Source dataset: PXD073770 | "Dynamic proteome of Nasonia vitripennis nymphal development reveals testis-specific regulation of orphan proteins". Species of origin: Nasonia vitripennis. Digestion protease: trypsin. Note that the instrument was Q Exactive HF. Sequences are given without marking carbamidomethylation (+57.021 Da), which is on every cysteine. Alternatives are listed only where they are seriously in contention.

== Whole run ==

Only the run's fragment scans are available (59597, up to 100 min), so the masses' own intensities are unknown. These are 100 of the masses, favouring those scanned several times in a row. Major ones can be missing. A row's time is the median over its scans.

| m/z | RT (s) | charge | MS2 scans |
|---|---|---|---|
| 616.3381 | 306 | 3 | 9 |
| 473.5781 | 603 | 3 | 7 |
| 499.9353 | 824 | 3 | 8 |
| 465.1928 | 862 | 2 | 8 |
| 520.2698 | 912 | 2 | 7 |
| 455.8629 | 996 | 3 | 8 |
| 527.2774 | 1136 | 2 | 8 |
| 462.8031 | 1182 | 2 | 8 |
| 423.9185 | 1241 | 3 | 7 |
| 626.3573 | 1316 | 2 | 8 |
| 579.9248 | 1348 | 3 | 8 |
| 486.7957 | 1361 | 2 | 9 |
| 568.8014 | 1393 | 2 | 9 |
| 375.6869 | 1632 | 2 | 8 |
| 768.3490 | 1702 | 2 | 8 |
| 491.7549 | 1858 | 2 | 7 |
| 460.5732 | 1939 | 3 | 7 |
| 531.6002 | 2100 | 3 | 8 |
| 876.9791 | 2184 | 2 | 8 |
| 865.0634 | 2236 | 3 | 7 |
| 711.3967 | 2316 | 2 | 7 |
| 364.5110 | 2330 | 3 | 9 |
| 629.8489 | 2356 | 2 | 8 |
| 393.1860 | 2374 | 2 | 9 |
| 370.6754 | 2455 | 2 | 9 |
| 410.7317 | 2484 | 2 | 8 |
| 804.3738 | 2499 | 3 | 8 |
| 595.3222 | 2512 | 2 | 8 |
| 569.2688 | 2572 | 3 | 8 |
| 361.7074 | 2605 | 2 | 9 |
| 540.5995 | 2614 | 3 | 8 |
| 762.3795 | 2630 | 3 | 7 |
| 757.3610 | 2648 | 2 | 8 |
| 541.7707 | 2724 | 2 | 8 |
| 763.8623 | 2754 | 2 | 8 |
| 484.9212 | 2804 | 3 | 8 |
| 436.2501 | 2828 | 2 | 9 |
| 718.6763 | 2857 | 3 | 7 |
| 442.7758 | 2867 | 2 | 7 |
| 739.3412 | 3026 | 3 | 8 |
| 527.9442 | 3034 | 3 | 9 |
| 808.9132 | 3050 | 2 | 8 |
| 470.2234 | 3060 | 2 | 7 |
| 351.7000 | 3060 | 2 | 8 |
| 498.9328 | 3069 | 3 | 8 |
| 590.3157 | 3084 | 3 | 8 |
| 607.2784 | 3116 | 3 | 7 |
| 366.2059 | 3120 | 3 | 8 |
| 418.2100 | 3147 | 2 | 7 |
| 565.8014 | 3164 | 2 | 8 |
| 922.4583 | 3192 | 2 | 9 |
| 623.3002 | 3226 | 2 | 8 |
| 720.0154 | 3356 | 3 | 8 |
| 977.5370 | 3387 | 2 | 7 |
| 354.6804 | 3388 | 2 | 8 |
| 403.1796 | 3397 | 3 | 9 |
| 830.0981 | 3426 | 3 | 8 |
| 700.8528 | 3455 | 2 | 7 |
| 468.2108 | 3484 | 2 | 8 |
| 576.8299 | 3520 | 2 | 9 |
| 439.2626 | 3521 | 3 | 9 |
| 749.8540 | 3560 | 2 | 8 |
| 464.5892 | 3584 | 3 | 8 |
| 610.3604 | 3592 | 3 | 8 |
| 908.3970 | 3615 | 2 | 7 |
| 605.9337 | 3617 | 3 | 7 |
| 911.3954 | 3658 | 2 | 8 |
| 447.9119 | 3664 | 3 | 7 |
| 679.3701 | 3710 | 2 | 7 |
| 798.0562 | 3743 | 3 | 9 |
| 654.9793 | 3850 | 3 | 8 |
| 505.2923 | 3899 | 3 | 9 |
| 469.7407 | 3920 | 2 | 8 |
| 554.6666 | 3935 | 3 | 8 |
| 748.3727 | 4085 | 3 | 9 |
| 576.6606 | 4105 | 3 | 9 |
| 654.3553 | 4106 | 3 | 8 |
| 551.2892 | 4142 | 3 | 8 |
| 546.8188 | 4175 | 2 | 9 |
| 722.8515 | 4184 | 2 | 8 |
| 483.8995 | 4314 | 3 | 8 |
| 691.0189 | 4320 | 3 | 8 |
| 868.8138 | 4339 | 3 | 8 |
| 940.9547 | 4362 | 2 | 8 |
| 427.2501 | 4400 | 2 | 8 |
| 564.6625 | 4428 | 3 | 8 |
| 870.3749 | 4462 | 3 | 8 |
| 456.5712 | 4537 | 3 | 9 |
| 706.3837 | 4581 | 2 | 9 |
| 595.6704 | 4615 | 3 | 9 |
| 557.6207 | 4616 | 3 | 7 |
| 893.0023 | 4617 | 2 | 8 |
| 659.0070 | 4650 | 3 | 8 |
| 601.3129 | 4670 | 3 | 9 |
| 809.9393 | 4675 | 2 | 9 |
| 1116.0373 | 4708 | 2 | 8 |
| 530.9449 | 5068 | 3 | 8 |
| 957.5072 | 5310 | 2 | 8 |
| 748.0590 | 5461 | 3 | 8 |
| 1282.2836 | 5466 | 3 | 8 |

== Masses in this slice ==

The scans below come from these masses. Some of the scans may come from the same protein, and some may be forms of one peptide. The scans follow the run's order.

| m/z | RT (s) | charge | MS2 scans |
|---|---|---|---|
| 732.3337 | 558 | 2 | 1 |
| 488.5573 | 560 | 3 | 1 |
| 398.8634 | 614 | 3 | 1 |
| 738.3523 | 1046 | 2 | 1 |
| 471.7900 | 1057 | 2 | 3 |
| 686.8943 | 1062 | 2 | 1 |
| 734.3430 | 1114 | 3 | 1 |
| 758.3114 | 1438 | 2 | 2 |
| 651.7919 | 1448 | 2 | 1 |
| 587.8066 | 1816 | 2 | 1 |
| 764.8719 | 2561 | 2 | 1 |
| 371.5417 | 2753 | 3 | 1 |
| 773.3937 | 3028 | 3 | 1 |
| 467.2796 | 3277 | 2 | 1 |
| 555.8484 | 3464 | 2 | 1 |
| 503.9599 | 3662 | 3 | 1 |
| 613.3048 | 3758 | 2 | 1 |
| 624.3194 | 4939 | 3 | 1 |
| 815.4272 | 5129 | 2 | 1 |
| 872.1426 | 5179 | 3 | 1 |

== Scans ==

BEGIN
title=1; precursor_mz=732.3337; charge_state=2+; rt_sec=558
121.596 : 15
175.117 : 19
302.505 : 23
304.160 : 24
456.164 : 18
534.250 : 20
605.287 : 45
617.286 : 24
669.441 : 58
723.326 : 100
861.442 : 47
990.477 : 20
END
Matches:
* ETNEEQKATEER 99%
Explained peaks:
precursor-H2O 2+	723.326
y7	861.442
y5	605.287
y10 2+	617.286
y2	304.160
y4	534.250
y8	990.477
y1	175.117
b4-H2O	456.164

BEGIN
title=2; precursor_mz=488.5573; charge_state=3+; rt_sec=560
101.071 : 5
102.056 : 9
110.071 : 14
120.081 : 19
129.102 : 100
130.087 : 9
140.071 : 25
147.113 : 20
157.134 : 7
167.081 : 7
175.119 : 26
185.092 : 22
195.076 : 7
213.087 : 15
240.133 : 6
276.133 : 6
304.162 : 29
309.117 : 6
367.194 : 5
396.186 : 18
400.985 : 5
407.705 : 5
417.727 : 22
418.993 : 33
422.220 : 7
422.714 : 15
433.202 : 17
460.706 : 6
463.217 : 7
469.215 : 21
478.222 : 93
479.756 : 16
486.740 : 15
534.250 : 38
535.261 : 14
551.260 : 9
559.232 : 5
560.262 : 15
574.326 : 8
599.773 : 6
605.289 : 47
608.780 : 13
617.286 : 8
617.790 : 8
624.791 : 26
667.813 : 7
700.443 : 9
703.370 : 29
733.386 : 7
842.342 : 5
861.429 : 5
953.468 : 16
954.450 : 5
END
The same neutral mass as scan 1, at another charge and at about the same time. The peaks in common include scan 1's y1, y2, y4, y5, y7 and y10 2+.
Matches:
* ETNEEQKATEER 99%
Explained peaks:
y5	605.289
y4	534.250
y2	304.162
y1	175.119
y3	433.202
y7-NH3 2+	422.714
y8-H2O 2+	486.740
b2-H2O	213.087
y9 2+	560.262
y10-NH3 2+	608.780
y9-H2O 2+	551.260
a1	102.056
y10 2+ M+1	617.790
y10 2+	617.286
y6	733.386
y11 2+	667.813
y7-H2O 2+	422.220
y6 2+	367.194
y7	861.429
b7-NH3	842.342
Q immonium	101.071

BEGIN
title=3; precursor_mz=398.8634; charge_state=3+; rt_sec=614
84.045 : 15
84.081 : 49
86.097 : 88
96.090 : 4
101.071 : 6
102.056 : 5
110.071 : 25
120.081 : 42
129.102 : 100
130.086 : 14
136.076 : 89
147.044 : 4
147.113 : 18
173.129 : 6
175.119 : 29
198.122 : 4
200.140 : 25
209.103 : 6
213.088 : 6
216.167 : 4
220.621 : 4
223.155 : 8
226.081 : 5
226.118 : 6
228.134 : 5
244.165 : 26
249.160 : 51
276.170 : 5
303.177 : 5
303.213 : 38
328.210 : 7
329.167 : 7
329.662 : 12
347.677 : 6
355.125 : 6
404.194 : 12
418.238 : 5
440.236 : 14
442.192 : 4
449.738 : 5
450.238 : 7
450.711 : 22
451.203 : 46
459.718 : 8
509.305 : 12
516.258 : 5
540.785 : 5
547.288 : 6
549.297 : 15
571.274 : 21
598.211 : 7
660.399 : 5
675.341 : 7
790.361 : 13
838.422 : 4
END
Matches:
* YIQDQEDKR 99%
Explained peaks:
Y immonium	136.076
L/I immonium	86.097
a2	249.160
K-NH3 immonium	84.081
y7-NH3 2+	451.203
y2	303.213
y1	175.119
y7-H2O 2+	450.711
E-H2O immonium	84.045
y6	790.361
y5-NH3 2+	329.662
y7 2+	459.718
y5	675.341
y5-H2O 2+	329.167
Q immonium	101.071
y4	547.288
E immonium	102.056
y3	418.238
y8 2+	516.258

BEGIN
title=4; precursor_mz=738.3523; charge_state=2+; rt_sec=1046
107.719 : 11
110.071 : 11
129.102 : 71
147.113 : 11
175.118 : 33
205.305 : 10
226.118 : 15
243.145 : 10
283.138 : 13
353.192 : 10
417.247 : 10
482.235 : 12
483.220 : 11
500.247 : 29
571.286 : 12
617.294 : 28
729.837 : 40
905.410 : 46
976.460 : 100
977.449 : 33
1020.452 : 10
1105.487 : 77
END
Matches:
* AGNKEATEEELER 99%
Explained peaks:
y8	976.460
y9	1105.487
y7	905.410
precursor-NH3 2+	729.837
y1	175.118
b5	500.247
y10 2+	617.294
b5-H2O	482.235
b6	571.286
b5-NH3	483.220
y3	417.247
int(NK)	243.145
b4-H2O	353.192

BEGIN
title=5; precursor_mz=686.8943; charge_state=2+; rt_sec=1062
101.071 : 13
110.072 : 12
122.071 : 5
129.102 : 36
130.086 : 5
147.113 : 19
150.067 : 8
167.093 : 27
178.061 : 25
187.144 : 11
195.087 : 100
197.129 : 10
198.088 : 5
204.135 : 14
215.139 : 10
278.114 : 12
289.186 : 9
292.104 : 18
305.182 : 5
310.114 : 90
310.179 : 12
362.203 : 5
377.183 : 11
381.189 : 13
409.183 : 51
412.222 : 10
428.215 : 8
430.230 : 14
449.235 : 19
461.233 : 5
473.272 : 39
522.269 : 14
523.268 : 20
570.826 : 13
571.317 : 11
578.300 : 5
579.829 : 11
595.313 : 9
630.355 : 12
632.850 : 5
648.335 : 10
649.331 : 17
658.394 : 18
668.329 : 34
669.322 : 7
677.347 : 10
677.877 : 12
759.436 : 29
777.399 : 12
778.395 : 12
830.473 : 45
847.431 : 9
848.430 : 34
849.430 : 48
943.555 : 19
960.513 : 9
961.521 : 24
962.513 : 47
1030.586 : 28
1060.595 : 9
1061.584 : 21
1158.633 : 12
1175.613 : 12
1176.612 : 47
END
Matches:
* ITQSLATGKPGTAK 99%
Explained peaks:
y9	830.473
y5	473.272
y1-H2O	129.102
y8	759.436
y11	1030.586
y10	943.555
y1	147.113
y7	658.394
b4	430.230
Q immonium	101.071
y12-H2O 2+	570.826
y12	1158.633
y13 2+	630.355
a2	187.144
y12 2+	579.829
y12-NH3 2+	571.317
b4-H2O	412.222
b2	215.139
b2-H2O	197.129
y1-NH3	130.086

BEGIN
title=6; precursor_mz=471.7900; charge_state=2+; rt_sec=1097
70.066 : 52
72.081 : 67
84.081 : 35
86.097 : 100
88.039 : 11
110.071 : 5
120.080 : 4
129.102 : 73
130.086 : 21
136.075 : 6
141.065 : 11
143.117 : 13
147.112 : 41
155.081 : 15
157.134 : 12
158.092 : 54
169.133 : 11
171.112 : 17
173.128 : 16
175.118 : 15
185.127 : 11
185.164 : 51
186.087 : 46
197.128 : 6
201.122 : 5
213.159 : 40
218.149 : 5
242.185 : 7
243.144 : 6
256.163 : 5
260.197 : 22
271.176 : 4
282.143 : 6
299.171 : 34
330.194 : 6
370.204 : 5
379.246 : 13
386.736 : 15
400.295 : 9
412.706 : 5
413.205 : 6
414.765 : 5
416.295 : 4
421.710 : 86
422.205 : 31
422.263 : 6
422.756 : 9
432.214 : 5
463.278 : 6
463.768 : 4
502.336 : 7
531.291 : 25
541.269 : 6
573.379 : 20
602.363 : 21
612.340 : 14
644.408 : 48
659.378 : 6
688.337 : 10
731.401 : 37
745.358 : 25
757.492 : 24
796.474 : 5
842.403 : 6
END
Matches:
* NALAAINKK 99%
Explained peaks:
L/I immonium	86.097
y1-H2O	129.102
a2	158.092
y6	644.408
b2	186.087
y1	147.112
K-NH3 immonium	84.081
b3	299.171
y7	757.492
y1-NH3	130.086
y5	573.379
y7 2+	379.246
y4	502.336
precursor-NH3 2+	463.278
b3-NH3	282.143
int(ALA)	256.163
b4	370.204
b8	796.474
y8 2+	414.765
a3	271.176

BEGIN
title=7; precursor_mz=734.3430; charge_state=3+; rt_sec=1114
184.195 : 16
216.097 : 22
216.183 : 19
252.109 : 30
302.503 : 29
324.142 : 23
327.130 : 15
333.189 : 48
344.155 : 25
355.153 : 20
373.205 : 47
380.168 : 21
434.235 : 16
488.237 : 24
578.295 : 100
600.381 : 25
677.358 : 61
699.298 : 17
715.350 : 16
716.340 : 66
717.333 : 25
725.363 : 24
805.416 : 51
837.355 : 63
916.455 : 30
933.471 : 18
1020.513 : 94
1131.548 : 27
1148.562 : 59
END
Matches: unassigned

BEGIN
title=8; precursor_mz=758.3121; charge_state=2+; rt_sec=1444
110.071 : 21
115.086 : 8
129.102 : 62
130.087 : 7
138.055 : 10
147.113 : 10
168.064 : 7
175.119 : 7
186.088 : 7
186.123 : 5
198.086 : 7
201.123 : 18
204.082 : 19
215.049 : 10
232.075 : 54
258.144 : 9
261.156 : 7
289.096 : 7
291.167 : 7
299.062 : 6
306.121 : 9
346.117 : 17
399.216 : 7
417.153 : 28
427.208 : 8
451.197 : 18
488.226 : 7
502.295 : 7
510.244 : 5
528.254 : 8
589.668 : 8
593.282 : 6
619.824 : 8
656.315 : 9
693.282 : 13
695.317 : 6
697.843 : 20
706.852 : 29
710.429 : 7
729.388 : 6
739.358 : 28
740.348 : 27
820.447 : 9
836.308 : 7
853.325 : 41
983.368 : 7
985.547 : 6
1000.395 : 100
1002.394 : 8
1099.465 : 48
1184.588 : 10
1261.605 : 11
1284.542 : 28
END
Matches:
* ACGQVFCNQCSGK 99%
Explained peaks:
y8	1000.395
y1-H2O	129.102
b2	232.075
y9	1099.465
y7	853.325
b4	417.153
y11	1284.542
a2	204.082
y4	451.197
int(CGQ)	346.117
y1	147.113
int(GQ)	186.088
y1-NH3	130.087
y3	291.167
y7-NH3	836.308
b3	289.096
y8-NH3	983.368
y2-H2O	186.123

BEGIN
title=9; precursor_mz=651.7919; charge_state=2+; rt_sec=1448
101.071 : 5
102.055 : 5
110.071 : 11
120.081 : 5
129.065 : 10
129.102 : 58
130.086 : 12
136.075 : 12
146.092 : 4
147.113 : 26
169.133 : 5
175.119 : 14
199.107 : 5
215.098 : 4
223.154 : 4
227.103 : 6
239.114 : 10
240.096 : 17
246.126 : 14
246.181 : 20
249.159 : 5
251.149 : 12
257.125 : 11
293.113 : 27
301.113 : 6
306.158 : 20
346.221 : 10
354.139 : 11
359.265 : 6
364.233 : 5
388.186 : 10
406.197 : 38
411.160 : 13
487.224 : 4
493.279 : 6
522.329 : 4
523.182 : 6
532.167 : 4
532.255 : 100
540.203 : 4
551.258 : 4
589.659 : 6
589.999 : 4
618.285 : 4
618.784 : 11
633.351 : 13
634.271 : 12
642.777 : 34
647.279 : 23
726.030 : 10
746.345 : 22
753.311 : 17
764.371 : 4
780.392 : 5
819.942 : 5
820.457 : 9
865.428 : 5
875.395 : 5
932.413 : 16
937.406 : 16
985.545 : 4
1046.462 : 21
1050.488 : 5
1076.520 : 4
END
Matches:
* QQNGEVDPEMR 99%
Explained peaks:
y4	532.255
precursor-H2O 2+	642.777
y5	647.279
y6	746.345
y9	1046.462
y2	306.158
b2-NH3	240.096
b7-H2O	753.311
y8	932.413
y1	175.119
b4-NH3	411.160
b2	257.125
b3-NH3	354.139
b2-H2O	239.114
int(PE)	227.103
int(NGE)	301.113
E immonium	102.055
int(PE-CO)	199.107
a1	101.071
y7	875.395
b5-NH3	540.203

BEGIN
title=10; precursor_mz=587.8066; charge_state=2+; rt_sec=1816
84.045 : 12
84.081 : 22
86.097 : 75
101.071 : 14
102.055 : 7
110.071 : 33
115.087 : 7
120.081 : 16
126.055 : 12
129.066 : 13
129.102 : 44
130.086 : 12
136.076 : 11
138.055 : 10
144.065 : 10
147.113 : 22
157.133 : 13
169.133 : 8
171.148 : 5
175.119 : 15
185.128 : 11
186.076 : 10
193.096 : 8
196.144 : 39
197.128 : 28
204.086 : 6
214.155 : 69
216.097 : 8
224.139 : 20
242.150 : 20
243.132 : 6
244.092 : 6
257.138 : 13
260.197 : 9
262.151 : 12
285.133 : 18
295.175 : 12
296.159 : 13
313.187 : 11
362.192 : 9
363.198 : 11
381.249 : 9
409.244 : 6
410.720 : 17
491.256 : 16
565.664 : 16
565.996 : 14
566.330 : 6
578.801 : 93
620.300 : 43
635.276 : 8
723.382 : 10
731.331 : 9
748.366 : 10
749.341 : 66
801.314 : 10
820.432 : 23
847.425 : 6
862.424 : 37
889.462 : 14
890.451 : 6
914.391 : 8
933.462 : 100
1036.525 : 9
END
Matches:
* QIALEEQTSR 99%
Explained peaks:
y8	933.462
precursor-H2O 2+	578.801
L/I immonium	86.097
a2	214.155
y6	749.341
y5	620.300
y7	862.424
b2	242.150
b2-H2O	224.139
y4	491.256
y1	175.119
a1	101.071
int(IA-CO)	157.133
b3-NH3	296.159
E-H2O immonium	84.045
y2	262.151
b3-H2O	295.175
b3	313.187
y3	363.198
int(IA)	185.128
y6-H2O	731.331
E immonium	102.055
int(LE)	243.132
b4-NH3	409.244

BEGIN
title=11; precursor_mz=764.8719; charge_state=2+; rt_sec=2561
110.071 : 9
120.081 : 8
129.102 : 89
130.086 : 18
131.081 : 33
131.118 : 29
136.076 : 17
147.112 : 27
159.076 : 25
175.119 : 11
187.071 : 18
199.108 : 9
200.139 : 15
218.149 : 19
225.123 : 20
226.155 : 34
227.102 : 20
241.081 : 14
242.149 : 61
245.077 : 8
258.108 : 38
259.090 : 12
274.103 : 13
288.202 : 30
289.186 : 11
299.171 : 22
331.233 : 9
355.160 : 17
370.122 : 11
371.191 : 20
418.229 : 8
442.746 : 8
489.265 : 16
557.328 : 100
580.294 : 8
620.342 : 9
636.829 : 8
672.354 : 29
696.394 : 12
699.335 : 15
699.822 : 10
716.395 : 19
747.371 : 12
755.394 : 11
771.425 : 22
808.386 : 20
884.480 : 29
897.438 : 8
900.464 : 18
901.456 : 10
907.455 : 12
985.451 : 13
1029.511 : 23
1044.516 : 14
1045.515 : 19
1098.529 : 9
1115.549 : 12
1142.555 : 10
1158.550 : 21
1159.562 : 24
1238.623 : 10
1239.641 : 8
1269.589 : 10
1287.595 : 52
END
Matches:
* IQEEEEVDPELAK 99%
Explained peaks:
y5	557.328
y1-H2O	129.102
b2	242.149
y11	1287.595
y6	672.354
y1	147.112
y10 M+1	1159.562
y9	1029.511
y7	771.425
y10	1158.550
b2-NH3	225.123
b3	371.191
y2	218.149
y1-NH3	130.086
y8	900.464
y2-H2O	200.139
y11-H2O	1269.589
y12-NH3 2+	699.822
y3	331.233

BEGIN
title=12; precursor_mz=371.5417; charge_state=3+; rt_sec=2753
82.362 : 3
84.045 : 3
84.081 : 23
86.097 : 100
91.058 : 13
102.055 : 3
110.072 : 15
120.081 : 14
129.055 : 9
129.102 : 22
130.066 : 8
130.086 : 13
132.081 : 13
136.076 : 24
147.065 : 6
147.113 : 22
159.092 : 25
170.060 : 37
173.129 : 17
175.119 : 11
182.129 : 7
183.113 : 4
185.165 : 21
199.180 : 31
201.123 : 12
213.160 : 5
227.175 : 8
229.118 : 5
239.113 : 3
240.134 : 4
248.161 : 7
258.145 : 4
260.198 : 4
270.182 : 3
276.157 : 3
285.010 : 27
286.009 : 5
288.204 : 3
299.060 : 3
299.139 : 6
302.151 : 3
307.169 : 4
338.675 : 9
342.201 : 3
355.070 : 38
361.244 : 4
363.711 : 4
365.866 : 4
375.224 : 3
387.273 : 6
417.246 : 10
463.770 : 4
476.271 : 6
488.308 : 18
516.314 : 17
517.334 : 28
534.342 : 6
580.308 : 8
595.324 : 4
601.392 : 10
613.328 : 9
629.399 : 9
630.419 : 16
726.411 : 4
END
Matches:
* WSLIHTVEK 99%
Explained peaks:
L/I immonium	86.097
W immonium	159.092
K-NH3 immonium	84.081
y1	147.113
y1-H2O	129.102
H immonium	110.072
y1-NH3	130.086
y5	613.328
y2-NH3 2+	130.066
y4	476.271
y5-H2O	595.324
y6	726.411
y8 2+	463.770
y2-H2O	258.145
y6 2+	363.711
precursor-NH3 3+	365.866
y5 2+	307.169
E immonium	102.055
y2	276.157
E-H2O immonium	84.045
y3	375.224

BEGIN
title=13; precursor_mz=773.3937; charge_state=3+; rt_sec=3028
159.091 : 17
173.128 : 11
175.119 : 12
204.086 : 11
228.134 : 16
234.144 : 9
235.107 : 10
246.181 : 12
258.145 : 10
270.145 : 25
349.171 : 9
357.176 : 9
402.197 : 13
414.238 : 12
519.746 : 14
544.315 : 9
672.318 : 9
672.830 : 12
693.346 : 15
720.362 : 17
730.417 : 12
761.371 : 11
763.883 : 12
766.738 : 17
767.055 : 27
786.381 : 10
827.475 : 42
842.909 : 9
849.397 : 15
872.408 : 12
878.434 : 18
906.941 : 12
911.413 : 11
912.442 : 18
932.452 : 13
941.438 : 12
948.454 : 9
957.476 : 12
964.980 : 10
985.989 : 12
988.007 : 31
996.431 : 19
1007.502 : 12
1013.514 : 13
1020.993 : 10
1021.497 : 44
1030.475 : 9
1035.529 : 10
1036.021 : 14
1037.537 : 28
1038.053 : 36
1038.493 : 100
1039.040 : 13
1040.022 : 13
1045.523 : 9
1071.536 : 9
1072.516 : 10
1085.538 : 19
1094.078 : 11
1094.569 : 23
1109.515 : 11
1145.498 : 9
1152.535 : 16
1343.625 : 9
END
Matches: no peptide assigned

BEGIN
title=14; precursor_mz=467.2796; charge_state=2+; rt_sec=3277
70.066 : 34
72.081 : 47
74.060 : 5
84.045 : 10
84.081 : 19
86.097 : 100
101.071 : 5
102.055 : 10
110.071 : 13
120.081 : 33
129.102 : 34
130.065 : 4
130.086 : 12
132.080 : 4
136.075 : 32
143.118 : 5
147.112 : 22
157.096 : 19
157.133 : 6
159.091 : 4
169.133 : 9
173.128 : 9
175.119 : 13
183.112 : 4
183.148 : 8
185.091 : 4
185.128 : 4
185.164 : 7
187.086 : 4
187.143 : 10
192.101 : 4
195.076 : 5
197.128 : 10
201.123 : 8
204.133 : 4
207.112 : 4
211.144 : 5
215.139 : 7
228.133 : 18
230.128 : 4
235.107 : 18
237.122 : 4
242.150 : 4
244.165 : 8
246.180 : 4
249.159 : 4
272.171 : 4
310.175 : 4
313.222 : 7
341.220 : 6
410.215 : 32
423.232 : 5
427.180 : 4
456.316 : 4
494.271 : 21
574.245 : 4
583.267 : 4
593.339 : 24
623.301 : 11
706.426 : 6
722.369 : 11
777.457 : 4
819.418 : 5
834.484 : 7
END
Matches:
* VGALVAFTR 99%
Explained peaks:
L/I immonium	86.097
V immonium	72.081
a2	129.102
F immonium	120.081
y5	593.339
y4	494.271
b2	157.096
b3	228.133
y1	175.119
y8	834.484
a4	313.222
int(AL-CO)	157.133
b4	341.220
y6	706.426
T immonium	74.060
y3	423.232
int(AL)	185.128
int(GAL)	242.150
y7	777.457

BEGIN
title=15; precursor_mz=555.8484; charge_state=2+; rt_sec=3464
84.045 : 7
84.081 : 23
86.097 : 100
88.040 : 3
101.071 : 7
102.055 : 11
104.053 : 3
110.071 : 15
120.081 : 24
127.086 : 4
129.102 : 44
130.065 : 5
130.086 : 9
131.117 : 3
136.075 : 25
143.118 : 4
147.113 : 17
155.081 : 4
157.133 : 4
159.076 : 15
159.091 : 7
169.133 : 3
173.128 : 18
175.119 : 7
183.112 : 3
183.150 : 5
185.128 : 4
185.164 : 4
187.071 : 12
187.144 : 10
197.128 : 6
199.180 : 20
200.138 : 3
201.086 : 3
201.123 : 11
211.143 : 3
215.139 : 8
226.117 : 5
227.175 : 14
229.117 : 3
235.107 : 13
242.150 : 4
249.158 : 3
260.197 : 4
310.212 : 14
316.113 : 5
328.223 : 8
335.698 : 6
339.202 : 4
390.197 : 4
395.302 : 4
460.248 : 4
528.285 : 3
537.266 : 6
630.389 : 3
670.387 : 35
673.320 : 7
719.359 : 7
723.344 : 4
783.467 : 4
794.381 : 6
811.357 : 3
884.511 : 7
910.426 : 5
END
Matches:
* LLTIPIQNAK 99%
Explained peaks:
L/I immonium	86.097
y1-H2O	129.102
y6	670.387
K-NH3 immonium	84.081
a2	199.180
y1	147.113
b2	227.175
b3-H2O	310.212
y2-NH3	201.123
y1-NH3	130.086
b3	328.223
Q-NH3 immonium	84.045
Q immonium	101.071
y8	884.511
y6 2+	335.698
int(PIQ)	339.202
y4	460.248
y7	783.467
y2-H2O	200.138

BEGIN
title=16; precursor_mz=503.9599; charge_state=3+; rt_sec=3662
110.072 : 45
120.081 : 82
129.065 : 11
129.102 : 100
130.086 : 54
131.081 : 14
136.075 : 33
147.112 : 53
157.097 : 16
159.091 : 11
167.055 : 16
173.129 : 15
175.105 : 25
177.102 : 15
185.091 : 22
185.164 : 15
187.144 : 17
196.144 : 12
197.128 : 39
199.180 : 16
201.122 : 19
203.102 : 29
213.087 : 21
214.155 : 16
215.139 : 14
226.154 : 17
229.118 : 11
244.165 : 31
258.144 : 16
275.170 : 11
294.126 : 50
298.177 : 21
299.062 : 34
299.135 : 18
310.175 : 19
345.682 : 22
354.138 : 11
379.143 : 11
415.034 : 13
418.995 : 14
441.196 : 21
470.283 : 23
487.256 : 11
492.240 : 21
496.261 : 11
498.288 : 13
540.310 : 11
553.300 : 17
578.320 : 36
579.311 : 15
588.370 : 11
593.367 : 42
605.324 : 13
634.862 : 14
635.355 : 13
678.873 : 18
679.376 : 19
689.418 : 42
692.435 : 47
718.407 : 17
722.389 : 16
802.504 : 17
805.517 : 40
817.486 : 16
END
Matches:
* QLLSEHITSILQK 99%
Explained peaks:
y1-H2O	129.102
y1-NH3	130.086
y1	147.112
H immonium	110.072
y6	689.418
y10 2+	578.320
y8 2+	470.283
b6-H2O 2+	345.682
b5-H2O	553.300
y7	802.504
y2-NH3	258.144
a2	214.155
y11 2+	634.862
y2	275.170
int(SEH)	354.138
y5	588.370
b9-H2O 2+	496.261

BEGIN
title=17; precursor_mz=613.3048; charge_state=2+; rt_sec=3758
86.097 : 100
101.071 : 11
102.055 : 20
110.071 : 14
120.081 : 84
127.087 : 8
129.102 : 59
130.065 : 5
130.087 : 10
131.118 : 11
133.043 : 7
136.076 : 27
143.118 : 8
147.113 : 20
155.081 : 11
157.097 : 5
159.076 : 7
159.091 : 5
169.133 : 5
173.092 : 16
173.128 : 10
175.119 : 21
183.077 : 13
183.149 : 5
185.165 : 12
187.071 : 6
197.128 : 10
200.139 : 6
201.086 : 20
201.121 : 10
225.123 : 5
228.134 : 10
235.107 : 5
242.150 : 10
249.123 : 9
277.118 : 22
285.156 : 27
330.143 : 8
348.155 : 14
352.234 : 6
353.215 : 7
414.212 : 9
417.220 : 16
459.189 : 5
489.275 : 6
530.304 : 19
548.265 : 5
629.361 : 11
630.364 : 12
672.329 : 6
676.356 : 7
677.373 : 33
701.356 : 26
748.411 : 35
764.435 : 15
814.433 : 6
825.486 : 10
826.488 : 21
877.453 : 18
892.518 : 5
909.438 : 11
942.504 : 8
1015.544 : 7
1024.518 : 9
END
Matches:
* EAFEAFINQR picked at isotope +1 99%
Explained peaks:
L/I immonium	86.097
F immonium	120.081
y6	748.411
y5	677.373
int(FE)	277.118
y1	175.119
b2	201.086
a1	102.055
y4	530.304
y7	877.453
y3	417.220
a2	173.092
b3	348.155
b2-H2O	183.077
Q immonium	101.071
int(IN)	228.134
y8	1024.518
int(FE-CO)	249.123
b3-H2O	330.143
int(IN-CO)	200.139
b4-H2O	459.189

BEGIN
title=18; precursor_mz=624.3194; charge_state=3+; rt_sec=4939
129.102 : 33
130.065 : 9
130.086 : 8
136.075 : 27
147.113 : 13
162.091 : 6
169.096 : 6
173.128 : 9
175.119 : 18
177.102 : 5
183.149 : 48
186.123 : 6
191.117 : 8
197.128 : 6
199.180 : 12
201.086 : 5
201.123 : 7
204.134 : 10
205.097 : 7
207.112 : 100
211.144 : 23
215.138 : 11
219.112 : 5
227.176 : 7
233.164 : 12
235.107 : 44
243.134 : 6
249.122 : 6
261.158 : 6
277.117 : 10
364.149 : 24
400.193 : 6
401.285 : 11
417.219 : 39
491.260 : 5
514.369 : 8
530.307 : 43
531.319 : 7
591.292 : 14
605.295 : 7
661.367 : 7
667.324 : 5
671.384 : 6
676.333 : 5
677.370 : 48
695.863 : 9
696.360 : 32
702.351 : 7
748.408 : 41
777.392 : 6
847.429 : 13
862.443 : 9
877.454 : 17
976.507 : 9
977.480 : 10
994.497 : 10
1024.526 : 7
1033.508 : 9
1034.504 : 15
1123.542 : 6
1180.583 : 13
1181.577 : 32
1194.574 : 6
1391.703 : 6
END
Matches:
* FGNSLKEAFEAFINQR 99%
Explained peaks:
y5	677.370
y4	530.307
y6	748.408
y3	417.219
y1	175.119
y7	877.454
b8	847.429
b9-NH3	977.480
b9	994.497
y15 2+	862.443
y8	1024.526
b2	205.097
b11	1194.574
y3-NH3	400.193
b10	1123.542
a2	177.102

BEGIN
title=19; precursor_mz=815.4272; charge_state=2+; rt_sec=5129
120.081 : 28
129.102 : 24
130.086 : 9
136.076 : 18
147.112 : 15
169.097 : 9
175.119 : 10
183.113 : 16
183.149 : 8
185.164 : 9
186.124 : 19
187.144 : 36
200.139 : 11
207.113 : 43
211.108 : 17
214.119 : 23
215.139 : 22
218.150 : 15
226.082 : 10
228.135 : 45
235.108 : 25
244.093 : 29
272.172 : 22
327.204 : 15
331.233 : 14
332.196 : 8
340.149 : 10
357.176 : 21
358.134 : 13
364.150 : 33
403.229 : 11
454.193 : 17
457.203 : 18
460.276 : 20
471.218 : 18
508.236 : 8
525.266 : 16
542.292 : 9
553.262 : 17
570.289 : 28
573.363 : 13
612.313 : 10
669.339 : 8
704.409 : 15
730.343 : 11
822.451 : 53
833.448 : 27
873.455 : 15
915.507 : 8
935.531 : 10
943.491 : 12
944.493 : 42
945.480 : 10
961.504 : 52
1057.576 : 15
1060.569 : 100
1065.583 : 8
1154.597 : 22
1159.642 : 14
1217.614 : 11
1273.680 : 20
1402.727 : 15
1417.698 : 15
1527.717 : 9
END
Matches:
* LNENVVQEMLELAK 99%
Explained peaks:
y9	1060.569
y8	961.504
b2	228.135
int(NE)	244.093
b5	570.289
y7	833.448
y1-H2O	129.102
int(NV)	214.119
b3	357.176
y4	460.276
y11	1273.680
int(NV-CO)	186.124
b4	471.218
int(NENV)	457.203
b5-NH3	553.262
b2-NH3	211.108
b4-NH3	454.193
y2	218.150
y1	147.112
y12	1402.727
int(VVQ)	327.204
y6	704.409
y10	1159.642
y3	331.233
int(NEN)	358.134
y5	573.363
y8-H2O	943.491
a2	200.139
int(NE-H2O)	226.082
b3-NH3	340.149
a5	542.292
y1-NH3	130.086

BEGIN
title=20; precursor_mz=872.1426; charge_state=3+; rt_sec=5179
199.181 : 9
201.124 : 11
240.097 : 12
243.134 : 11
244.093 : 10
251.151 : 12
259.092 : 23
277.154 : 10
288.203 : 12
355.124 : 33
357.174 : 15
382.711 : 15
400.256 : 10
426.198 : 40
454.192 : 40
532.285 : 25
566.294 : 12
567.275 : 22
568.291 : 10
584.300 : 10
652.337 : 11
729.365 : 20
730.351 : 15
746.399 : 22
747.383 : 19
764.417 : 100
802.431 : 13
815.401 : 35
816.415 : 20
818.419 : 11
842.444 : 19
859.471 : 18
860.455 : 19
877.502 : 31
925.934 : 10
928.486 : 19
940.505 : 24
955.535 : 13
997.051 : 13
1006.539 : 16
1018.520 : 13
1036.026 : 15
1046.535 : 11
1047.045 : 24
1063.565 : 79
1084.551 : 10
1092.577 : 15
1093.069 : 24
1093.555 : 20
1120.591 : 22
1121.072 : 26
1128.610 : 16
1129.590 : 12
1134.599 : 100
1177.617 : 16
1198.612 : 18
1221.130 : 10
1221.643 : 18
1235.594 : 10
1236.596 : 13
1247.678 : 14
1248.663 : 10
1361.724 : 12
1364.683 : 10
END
Matches:
* GLSGLLDENRISDLSLLYNLYSR picked at isotope +3 90%
Explained peaks:
y6	815.401
y18 2+ M+1	1093.069
y7	928.486
b16 2+	842.444
y9	1128.610
y20 2+	1177.617
y18 2+	1092.577
y17 2+	1036.026
y5	652.337
y21 2+	1221.130

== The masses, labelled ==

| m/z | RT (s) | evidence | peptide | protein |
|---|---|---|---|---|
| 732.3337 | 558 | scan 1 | ETNEEQKATEER | Cullin-4A (A0A7M7LJA9) |
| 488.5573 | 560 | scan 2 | ETNEEQKATEER | Cullin-4A (A0A7M7LJA9) |
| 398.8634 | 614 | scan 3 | YIQDQEDKR | Hepatocyte growth factor-regulated tyrosine kinase substrate (A0A7M7IL32) |
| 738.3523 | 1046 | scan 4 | AGNKEATEEELER | Cullin-4A (A0A7M7LJA9) |
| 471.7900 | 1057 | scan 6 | NALAAINKK | Hepatocyte growth factor-regulated tyrosine kinase substrate (A0A7M7IL32) |
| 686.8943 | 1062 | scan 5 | ITQSLATGKPGTAK | Cullin-4A (A0A7M7LJA9) |
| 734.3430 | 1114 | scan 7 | unknown | - |
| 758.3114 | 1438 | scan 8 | ACGQVFCNQCSGK | Hepatocyte growth factor-regulated tyrosine kinase substrate (A0A7M7IL32) |
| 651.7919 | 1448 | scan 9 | QQNGEVDPEMR | Hepatocyte growth factor-regulated tyrosine kinase substrate (A0A7M7IL32) |
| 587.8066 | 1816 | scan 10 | QIALEEQTSR | Hepatocyte growth factor-regulated tyrosine kinase substrate (A0A7M7IL32) |
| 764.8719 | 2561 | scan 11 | IQEEEEVDPELAK | Hepatocyte growth factor-regulated tyrosine kinase substrate (A0A7M7IL32) |
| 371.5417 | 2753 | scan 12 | WSLIHTVEK | Cullin-4A (A0A7M7LJA9) |
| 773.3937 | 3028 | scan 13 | unknown | - |
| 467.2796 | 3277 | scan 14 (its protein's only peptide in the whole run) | VGALVAFTR | DNA polymerase (A0A7M7LLR5) (rests on one peptide) |
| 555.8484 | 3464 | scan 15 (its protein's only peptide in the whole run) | LLTIPIQNAK | Transcription factor Dp-1 (A0A7M7IQQ2) (rests on one peptide) |
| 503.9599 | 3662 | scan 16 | QLLSEHITSILQK | Cullin-4A (A0A7M7LJA9) |
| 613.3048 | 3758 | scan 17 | EAFEAFINQR picked at isotope +1 | Cullin-4A (A0A7M7LJA9) |
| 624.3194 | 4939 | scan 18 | FGNSLKEAFEAFINQR | Cullin-4A (A0A7M7LJA9) |
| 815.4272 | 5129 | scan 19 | LNENVVQEMLELAK | 26S proteasome non-ATPase regulatory subunit 14 (A0A7M7G877) |
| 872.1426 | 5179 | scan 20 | GLSGLLDENRISDLSLLYNLYSR picked at isotope +3 | Cullin-4A (A0A7M7LJA9) |

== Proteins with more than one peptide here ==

- Scans 1, 2, 4, 5, 12, 16, 17, 18 and 20: 8 peptides of Cullin-4A (100119803, A0A7M7LJA9). These scans cover residues 81-94, 337-381, 439-454, 472-484 and 732-743 of its 815 residues.
- Scans 3, 6, 8, 9, 10 and 11: 6 peptides of Hepatocyte growth factor-regulated tyrosine kinase substrate (A0A7M7IL32). These scans cover residues 47-55, 187-199, 320-332, 343-352, 376-386 and 436-444 of its 890 residues.